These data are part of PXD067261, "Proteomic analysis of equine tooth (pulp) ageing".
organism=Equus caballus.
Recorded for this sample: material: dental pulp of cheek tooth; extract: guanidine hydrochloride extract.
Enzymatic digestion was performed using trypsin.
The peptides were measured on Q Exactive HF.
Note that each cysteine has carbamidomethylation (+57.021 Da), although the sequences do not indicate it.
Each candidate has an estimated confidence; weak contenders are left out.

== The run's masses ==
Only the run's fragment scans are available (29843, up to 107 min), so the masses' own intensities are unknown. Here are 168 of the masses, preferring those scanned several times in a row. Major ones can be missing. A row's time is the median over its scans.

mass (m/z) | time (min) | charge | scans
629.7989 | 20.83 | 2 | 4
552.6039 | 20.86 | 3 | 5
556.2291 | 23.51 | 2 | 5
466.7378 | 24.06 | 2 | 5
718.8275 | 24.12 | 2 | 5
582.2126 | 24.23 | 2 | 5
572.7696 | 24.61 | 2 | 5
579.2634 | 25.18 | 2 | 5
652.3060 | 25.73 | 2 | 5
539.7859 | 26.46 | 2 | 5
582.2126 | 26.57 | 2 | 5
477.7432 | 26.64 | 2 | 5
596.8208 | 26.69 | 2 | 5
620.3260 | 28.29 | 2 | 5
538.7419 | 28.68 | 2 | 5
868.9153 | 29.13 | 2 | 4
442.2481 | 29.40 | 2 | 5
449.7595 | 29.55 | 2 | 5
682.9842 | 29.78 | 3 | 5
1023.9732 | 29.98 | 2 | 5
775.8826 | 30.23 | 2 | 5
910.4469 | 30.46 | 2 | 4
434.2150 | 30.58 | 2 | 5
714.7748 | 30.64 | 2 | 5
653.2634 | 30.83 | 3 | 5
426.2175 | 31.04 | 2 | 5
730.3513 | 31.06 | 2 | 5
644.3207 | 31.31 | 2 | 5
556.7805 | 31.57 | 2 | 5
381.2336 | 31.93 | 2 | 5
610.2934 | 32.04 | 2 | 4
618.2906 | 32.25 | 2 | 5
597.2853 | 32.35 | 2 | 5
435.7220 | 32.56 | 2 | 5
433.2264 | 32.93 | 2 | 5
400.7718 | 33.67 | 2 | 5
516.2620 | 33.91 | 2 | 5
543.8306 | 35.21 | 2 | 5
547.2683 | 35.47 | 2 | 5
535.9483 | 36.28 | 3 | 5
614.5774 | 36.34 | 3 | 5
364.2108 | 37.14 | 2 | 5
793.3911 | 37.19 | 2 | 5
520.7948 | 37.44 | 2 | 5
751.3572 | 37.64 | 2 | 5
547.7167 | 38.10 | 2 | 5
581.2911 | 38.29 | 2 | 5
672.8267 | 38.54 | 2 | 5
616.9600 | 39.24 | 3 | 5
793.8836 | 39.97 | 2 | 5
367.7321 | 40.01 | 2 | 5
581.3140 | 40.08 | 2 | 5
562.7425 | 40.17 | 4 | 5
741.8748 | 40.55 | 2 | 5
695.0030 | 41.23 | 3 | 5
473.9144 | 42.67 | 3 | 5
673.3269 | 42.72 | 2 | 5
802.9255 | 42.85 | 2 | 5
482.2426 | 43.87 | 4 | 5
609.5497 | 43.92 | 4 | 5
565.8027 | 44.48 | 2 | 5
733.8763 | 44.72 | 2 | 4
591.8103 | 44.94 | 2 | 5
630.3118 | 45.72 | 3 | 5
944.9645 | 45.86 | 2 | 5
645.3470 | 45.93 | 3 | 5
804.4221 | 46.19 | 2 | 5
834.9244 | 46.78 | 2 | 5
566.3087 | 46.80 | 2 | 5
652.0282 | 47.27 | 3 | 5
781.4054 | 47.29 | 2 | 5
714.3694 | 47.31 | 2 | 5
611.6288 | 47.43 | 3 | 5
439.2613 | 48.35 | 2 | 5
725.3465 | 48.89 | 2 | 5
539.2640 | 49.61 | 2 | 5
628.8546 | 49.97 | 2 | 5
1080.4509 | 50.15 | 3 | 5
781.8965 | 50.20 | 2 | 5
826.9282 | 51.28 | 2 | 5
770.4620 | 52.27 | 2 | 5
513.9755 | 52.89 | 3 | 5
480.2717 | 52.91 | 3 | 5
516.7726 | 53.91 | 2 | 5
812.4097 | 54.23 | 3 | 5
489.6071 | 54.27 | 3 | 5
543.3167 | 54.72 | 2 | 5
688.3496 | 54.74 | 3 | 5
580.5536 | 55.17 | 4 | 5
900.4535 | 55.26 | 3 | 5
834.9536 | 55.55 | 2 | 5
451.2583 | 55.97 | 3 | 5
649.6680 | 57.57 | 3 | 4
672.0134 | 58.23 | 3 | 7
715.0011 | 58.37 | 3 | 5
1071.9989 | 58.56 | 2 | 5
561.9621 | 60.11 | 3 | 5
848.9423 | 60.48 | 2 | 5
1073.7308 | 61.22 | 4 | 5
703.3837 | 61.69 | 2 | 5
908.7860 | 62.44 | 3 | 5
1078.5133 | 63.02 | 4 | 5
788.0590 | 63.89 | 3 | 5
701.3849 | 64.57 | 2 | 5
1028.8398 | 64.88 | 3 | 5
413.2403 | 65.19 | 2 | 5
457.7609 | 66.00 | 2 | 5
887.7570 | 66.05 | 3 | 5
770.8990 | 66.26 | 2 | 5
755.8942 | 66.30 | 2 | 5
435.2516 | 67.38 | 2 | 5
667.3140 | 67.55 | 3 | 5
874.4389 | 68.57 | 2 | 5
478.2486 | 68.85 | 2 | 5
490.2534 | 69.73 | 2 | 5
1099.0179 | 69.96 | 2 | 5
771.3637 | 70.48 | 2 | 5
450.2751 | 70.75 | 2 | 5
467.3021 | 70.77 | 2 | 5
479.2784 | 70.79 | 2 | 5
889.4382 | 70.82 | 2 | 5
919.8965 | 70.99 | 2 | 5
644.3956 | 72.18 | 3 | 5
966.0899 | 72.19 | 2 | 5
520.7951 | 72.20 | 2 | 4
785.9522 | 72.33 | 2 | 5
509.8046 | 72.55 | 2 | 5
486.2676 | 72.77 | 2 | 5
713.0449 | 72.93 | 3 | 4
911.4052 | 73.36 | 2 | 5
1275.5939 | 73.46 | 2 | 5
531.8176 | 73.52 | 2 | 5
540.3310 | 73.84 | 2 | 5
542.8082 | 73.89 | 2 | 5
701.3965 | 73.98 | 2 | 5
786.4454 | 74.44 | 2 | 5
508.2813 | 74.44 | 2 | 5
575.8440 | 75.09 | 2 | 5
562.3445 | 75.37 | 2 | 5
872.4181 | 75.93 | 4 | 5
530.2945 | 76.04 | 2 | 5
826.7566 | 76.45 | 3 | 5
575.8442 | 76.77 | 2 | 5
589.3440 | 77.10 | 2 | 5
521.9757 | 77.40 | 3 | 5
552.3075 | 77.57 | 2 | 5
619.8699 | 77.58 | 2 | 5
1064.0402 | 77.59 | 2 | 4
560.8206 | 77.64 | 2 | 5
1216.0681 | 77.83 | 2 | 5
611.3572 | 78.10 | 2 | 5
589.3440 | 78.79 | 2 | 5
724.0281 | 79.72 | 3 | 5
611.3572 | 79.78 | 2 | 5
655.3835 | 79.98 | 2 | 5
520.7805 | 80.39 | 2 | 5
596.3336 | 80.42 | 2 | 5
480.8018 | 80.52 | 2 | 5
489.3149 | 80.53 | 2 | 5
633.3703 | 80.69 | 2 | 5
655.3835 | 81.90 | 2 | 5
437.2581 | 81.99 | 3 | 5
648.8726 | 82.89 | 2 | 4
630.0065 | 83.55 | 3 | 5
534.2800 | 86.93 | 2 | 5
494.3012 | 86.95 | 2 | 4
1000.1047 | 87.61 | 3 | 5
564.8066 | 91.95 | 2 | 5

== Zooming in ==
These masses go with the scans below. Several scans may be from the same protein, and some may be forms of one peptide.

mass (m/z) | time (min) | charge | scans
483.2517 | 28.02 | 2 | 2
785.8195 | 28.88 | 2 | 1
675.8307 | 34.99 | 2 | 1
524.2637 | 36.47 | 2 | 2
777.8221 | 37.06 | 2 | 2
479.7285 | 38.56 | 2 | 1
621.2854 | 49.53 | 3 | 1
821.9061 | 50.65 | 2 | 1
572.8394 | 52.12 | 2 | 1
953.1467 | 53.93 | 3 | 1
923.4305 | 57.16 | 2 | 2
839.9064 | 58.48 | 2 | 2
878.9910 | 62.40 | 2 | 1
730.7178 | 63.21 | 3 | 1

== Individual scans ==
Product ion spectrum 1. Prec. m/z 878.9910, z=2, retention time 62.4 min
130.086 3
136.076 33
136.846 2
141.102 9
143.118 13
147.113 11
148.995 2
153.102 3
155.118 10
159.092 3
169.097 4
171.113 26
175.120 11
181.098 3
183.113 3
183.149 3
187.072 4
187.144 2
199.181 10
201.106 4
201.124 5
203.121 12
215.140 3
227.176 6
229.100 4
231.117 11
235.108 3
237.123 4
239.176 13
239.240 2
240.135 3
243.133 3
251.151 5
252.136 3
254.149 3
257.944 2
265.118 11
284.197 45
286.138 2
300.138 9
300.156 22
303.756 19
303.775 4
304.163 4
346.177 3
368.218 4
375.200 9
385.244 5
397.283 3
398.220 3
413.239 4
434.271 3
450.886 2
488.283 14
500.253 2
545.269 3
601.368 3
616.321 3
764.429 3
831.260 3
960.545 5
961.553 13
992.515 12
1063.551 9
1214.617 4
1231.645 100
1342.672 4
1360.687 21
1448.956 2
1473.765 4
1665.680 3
Peak labels:
136.076 → imm Y
141.102 → int(PA-CO)
143.118 → a2
153.102 → b2-H2O
169.097 → int(PA)
171.113 → b2
175.120 → y1
199.181 → int(LL-CO)
215.140 → int(IE-CO)
227.176 → int(LL)
240.135 → int(PAA)
243.133 → int(IE)
284.197 → b3
304.163 → y2
375.200 → y3
397.283 → b4
488.283 → y4
601.368 → y5
616.321 → y11^2
764.429 → y6
992.515 → y8
1063.551 → y9
1214.617 → y11-NH3
1231.645 → y11
1342.672 → y12-H2O
1360.687 → y12
1473.765 → y13
Possible sequences:
1. GLLIEPAANNYLLAER (fairly confident, 90%)

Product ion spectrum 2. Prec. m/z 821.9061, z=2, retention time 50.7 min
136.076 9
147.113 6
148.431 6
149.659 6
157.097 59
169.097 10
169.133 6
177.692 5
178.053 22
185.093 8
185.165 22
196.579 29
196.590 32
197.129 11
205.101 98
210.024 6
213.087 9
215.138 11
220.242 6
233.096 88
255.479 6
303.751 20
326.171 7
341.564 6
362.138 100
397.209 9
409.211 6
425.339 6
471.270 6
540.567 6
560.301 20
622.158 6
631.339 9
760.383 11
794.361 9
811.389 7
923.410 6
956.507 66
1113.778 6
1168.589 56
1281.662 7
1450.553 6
Peak labels:
147.113 → y1
169.133 → int(PV-CO)
185.093 → int(PD-CO)
197.129 → int(PV)
205.101 → a2
213.087 → int(PD)
233.096 → b2
326.171 → int(IPD)
362.138 → b3
397.209 → int(PVEA)
409.211 → int(PDPV)
560.301 → y5
631.339 → y6
760.383 → y7
956.507 → y9
1168.589 → y11
1281.662 → y12
Possible sequences:
1. TMEIPDPVEAGQEVK (confident, 99%)

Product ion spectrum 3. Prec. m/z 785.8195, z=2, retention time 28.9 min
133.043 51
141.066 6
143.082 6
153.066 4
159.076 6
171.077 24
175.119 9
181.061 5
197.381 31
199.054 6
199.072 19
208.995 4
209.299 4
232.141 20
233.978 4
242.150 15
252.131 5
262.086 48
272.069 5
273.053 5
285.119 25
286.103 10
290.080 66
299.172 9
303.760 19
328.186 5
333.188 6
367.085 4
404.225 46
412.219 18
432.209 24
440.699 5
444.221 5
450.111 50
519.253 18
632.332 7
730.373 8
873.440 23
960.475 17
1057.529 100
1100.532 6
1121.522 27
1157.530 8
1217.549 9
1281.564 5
Peak labels:
133.043 → a1
141.066 → int(TG-H2O)
159.076 → int(TG)
175.119 → y1
232.141 → y2
262.086 → a2
272.069 → b2-H2O
290.080 → b2
333.188 → y3
404.225 → y4
450.111 → b3
519.253 → y5
632.332 → y6
873.440 → y9-CH4SO
960.475 → y10-CH4SO
1057.529 → y11-CH4SO
1121.522 → y11
1281.564 → y12
Possible sequences:
1. CECPSGM[Oxidation]TLDATGR (confident, 99%)

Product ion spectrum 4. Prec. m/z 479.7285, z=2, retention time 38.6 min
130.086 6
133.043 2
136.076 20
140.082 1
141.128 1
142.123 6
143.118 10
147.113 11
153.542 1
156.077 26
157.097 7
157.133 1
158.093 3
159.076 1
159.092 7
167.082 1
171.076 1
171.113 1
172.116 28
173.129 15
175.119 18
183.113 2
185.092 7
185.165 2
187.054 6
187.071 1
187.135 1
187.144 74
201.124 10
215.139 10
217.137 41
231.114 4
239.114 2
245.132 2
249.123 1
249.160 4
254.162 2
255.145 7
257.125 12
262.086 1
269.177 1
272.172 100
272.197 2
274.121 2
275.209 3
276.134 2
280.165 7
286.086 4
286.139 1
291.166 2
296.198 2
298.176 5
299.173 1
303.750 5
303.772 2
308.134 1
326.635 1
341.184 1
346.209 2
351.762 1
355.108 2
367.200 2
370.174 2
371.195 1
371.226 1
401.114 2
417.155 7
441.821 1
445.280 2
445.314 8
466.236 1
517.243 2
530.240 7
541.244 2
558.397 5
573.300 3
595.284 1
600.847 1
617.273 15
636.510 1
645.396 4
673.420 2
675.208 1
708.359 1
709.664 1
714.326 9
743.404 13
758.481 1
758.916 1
Peak labels:
133.043 → imm C(cam)
156.077 → y1
217.137 → a2
239.114 → y2-H2O
245.132 → b2
257.125 → y2
417.155 → y3
530.240 → y4
617.273 → y5
714.326 → y6
Possible sequences:
1. MIPSLCTH (confident, 99%)

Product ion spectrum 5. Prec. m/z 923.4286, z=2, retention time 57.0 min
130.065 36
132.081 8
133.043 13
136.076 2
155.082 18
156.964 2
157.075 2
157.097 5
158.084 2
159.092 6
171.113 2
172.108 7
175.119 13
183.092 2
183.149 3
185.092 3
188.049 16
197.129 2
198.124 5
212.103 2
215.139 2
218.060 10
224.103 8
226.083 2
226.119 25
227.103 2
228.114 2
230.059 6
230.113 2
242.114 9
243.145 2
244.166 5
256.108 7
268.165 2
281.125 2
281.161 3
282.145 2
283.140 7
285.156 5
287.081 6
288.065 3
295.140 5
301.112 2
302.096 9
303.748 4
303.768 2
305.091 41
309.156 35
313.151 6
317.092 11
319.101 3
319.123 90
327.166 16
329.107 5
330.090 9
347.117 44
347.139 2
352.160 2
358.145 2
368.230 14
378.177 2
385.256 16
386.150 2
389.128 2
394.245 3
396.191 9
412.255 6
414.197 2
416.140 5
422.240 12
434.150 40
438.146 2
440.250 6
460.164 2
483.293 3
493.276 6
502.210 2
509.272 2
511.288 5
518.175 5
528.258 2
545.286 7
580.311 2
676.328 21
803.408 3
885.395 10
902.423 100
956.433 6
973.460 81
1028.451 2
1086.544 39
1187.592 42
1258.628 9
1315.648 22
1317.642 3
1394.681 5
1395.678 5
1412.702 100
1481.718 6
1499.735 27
Peak labels:
133.043 → a1
155.082 → int(PG)
157.097 → int(SP-CO)
159.092 → imm W
175.119 → y1
185.092 → int(SP)
197.129 → int(TI-H2O)
212.103 → int(GAT-H2O)
215.139 → int(TI)
224.103 → int(SPG-H2O)
226.119 → int(PGA)
227.103 → int(PE)
230.113 → int(GAT)
242.114 → int(SPG)
313.151 → int(SPGA)
319.123 → a2
327.166 → int(PGAT)
329.107 → b2-H2O
347.117 → b2
358.145 → int(PEM)
368.230 → y3-NH3
385.256 → y3
389.128 → int(MCP)
416.140 → b3-H2O
434.150 → b3
440.250 → int(PGATI)
511.288 → int(PGATIA)
518.175 → int(PEMC)
528.258 → y4-NH3
545.286 → y4
676.328 → y5
885.395 → y7-NH3
902.423 → y7
956.433 → y8-NH3
973.460 → y8
1086.544 → y9
1187.592 → y10
1258.628 → y11
1315.648 → y12
1394.681 → y13-H2O
1395.678 → y13-NH3
1412.702 → y13
1481.718 → y14-H2O
1499.735 → y14
Possible sequences:
1. CWSPGATIAPEMCPIR (confident, 99%)

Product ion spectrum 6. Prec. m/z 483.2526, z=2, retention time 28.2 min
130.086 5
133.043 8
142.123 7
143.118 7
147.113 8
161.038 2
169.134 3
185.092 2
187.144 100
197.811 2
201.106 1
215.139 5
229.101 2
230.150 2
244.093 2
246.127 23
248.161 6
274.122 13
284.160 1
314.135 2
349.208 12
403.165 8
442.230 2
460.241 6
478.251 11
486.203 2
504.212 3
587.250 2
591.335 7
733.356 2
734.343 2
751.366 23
Peak labels:
130.086 → y1-NH3
133.043 → imm C(cam)
147.113 → y1
187.144 → a2
215.139 → b2
230.150 → y2-H2O
246.127 → int(IC-CO)
248.161 → y2
274.122 → int(IC)
349.208 → y3
403.165 → int(CIE)
460.241 → y4-H2O
478.251 → y4
504.212 → int(CIET)
591.335 → y5
733.356 → y6-H2O
734.343 → y6-NH3
751.366 → y6
Possible sequences:
1. TICIETTK (confident, 99%)

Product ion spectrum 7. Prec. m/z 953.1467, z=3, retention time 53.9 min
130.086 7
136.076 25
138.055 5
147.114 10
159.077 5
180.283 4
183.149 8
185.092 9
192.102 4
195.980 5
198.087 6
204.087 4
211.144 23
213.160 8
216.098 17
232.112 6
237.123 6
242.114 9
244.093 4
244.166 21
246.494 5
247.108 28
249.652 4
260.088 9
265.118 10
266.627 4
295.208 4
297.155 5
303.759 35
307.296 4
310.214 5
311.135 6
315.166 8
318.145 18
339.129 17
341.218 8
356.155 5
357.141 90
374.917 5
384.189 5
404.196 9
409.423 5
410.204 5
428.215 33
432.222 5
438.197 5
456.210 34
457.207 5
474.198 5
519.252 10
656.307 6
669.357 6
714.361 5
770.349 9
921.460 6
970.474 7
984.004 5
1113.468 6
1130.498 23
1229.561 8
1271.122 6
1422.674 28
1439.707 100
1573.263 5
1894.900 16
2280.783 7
Peak labels:
130.086 → y1-NH3
136.076 → imm Y
147.114 → y1
237.123 → a2
242.114 → int(PSG)
247.108 → b2-H2O
260.088 → int(SGD)
265.118 → b2
297.155 → int(SQV-H2O)
310.214 → int(VPL)
315.166 → int(SQV)
318.145 → b3-H2O
341.218 → int(QVL)
357.141 → int(PSGD)
432.222 → y4
456.210 → int(PSGDV)
519.252 → y5
656.307 → y6
770.349 → y7
970.474 → y9
1113.468 → y10-NH3
1130.498 → y10
1229.561 → y11
1422.674 → y13-NH3
1439.707 → y13
1894.900 → y18
Possible sequences:
1. YTASSQVLLPSGDVPLVCTVNHSNGNK (fairly confident, 90%)

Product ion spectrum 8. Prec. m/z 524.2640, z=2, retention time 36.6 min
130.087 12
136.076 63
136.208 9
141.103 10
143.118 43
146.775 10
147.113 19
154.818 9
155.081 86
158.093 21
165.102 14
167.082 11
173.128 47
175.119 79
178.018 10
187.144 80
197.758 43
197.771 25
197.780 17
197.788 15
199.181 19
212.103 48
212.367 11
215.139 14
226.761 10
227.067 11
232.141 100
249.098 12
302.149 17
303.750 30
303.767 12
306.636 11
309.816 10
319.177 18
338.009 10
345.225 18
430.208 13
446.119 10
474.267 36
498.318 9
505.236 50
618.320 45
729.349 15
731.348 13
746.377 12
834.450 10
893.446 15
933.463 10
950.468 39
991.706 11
Peak labels:
155.081 → b2
158.093 → y1-NH3
175.119 → y1
232.141 → y2
302.149 → b3
430.208 → b4
505.236 → y5
618.320 → y6
729.349 → y7-NH3
746.377 → y7
893.446 → y8
950.468 → y9
Possible sequences:
1. PGFQLASDGR (confident, 99%)

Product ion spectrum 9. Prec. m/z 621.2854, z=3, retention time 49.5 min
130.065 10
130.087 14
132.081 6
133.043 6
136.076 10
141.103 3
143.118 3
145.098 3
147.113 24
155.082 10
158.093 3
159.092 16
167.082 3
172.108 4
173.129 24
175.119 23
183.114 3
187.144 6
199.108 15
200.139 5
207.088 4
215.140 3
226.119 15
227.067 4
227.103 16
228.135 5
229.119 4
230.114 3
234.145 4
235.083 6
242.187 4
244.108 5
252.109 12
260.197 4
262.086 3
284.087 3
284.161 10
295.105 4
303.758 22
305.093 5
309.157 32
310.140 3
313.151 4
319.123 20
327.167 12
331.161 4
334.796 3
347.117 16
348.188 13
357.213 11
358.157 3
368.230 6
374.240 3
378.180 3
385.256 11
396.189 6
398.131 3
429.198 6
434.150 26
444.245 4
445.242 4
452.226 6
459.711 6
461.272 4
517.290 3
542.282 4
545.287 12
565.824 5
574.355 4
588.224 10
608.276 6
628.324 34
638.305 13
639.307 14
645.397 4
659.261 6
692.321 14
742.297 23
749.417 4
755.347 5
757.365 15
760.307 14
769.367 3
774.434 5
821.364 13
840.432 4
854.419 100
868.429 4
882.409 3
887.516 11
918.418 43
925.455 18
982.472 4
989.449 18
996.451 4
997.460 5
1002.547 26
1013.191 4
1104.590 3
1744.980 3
Against scan 5, this peptide measures about 15.99 Da heavier. Recurring here: scan 5's b2, b3, y1, y3 and y4. Moved by the same mass: that scan's y5 to 692.321, y7 to 918.418, y8 to 989.449.
Peak labels:
133.043 → a1
158.093 → y1-NH3
159.092 → imm W
175.119 → y1
226.119 → int(PGA)
230.114 → int(GAT)
313.151 → int(SPGA)
319.123 → a2
327.167 → int(PGAT)
347.117 → b2
357.213 → int(ATIA)
368.230 → y3-NH3
385.256 → y3
434.150 → b3
459.711 → y7^2
545.287 → y4
588.224 → b5
628.324 → y5-CH4SO
659.261 → b6
692.321 → y5
742.297 → b7-H2O
757.365 → y6-CH4SO
760.307 → b7
821.364 → y6
854.419 → y7-CH4SO
918.418 → y7
925.455 → y8-CH4SO
989.449 → y8
Possible sequences:
1. CWSPGATIAPEM[Oxidation]CPIR (confident, 99%)

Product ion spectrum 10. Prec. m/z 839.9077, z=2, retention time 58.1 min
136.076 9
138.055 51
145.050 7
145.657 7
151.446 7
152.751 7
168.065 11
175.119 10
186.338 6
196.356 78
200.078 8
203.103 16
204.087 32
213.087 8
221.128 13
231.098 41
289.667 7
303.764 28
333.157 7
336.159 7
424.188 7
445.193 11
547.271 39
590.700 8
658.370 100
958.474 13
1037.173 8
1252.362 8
Peak labels:
136.076 → imm Y
175.119 → y1
203.103 → a2
213.087 → b2-H2O
231.098 → b2
445.193 → b4
658.370 → y5
958.474 → y8
Possible sequences:
1. TEVDLYNADPLICR (fairly confident, 90%)

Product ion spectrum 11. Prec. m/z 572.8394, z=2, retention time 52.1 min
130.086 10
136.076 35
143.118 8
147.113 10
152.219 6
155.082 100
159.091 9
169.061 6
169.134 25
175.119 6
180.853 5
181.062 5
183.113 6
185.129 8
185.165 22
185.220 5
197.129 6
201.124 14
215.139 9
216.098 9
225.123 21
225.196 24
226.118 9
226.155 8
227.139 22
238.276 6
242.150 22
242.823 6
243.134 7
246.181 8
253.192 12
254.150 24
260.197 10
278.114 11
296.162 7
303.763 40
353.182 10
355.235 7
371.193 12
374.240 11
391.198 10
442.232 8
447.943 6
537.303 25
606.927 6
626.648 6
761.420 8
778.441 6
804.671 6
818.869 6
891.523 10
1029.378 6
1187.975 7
Peak labels:
130.086 → y1-NH3
136.076 → imm Y
147.113 → y1
155.082 → b2
226.155 → a3
254.150 → b3
260.197 → y2
355.235 → int(LQL)
374.240 → y3
391.198 → int(LYN)
537.303 → y4
761.420 → y6-NH3
778.441 → y6
891.523 → y7
Possible sequences:
1. GPVLQLYNLK (confident, 99%)

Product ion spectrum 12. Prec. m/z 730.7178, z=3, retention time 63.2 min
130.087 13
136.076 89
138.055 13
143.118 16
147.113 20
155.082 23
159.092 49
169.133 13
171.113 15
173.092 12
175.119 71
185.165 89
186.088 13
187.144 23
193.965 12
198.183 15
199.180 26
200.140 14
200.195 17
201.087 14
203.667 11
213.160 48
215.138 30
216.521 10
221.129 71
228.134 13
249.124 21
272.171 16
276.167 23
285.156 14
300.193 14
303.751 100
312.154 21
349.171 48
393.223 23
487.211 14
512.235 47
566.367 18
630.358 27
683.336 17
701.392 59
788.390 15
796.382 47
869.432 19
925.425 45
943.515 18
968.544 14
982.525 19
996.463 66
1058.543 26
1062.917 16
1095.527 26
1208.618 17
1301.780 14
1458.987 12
Peak labels:
130.087 → y1-NH3
136.076 → imm Y
147.113 → y1
185.165 → a2
213.160 → b2
285.156 → int(GNI)
300.193 → b3
312.154 → int(PVD)
349.171 → y3
512.235 → y4
796.382 → y7
869.432 → b9
925.425 → y8
982.525 → b10
996.463 → y9
1095.527 → y10
1208.618 → y11
Possible sequences:
1. VLSPVDSGNILVAEGNLYSDK (confident, 99%)

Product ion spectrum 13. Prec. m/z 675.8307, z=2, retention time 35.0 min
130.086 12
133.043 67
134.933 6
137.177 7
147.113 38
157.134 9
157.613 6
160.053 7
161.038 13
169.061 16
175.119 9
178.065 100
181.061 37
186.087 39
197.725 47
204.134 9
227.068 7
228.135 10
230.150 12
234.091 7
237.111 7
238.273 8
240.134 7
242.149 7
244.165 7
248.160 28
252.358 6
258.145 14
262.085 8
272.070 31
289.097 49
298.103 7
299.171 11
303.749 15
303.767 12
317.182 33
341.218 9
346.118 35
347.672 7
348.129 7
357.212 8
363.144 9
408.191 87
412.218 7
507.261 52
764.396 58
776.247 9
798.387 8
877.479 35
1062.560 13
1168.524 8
Peak labels:
130.086 → y1-NH3
133.043 → a1
147.113 → y1
186.087 → int(QG)
230.150 → y2-H2O
234.091 → int(CT-CO)
240.134 → int(LSG-H2O)
242.149 → int(QL)
248.160 → y2
258.145 → int(LSG)
262.085 → int(CT)
272.070 → b2-NH3
289.097 → b2
299.171 → int(GQL)
346.118 → b3
357.212 → int(SGIV)
408.191 → y3
507.261 → y4
764.396 → y7
877.479 → y8
1062.560 → y10
Possible sequences:
1. CQGQLSGIVCTK (confident, 99%)

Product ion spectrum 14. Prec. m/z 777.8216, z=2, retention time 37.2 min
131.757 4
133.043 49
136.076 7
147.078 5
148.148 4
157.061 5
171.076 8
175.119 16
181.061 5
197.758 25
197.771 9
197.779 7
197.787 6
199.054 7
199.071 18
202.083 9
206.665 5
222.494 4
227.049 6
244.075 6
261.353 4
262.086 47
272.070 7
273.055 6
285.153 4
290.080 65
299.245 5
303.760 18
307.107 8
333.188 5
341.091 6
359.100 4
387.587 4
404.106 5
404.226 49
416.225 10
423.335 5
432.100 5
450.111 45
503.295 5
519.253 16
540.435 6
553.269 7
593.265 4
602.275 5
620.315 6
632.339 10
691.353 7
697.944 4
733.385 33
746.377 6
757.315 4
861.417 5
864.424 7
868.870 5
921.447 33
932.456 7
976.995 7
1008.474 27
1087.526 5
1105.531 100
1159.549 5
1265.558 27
Against scan 3, the neutral mass is about 16.00 Da lighter. Recurring here: that scan's b2, b3, y1, y3, y4, y5 and y6. Moved by the same mass: scan 3's y11 to 1105.531, y12 to 1265.558.
Peak labels:
133.043 → a1
175.119 → y1
262.086 → a2
272.070 → b2-H2O
290.080 → b2
333.188 → y3
404.226 → y4
432.100 → b3-H2O
450.111 → b3
519.253 → y5
553.269 → y11^2
632.339 → y6
733.385 → y7
864.424 → y8
921.447 → y9
1008.474 → y10
1087.526 → y11-H2O
1105.531 → y11
1265.558 → y12
Possible sequences:
1. CECPSGMTLDATGR (confident, 99%)

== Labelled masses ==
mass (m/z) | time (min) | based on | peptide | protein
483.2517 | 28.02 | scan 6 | TICIETTK | FBN1
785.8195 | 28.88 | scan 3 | CECPSGM[Oxidation]TLDATGR | FBN1
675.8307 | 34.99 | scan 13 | CQGQLSGIVCTK | FBN1
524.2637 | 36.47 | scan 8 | PGFQLASDGR | FBN1
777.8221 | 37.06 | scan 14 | CECPSGMTLDATGR | FBN1
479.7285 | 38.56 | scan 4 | MIPSLCTH | FBN1
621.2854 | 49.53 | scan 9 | CWSPGATIAPEM[Oxidation]CPIR | FBN1
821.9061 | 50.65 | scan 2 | TMEIPDPVEAGQEVK | TGM2
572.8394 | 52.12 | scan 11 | GPVLQLYNLK | MCAM
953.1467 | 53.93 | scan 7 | YTASSQVLLPSGDVPLVCTVNHSNGNK | IGHM
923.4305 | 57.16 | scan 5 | CWSPGATIAPEMCPIR | FBN1
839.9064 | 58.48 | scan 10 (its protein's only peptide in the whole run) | TEVDLYNADPLICR | MGLL (rests on one peptide)
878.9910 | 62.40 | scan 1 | GLLIEPAANNYLLAER | TGM2
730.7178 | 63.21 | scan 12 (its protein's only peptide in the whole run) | VLSPVDSGNILVAEGNLYSDK | SPTB (rests on one peptide)

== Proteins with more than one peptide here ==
- Scans 1 and 2: 2 peptides of Protein-glutamine gamma-glutamyltransferase 2 (TGM2, A0A9L0SSX2). These scans cover residues 484-499 and 554-568 of its 606 residues.
- Scans 3, 4, 5, 6, 8, 9, 13 and 14: 6 peptides of Fibrillin-1 (FBN1, F7CKI7). These scans cover residues 195-206, 365-380, 600-609, 846-853, 938-951 and 1037-1044 of its 2874 residues.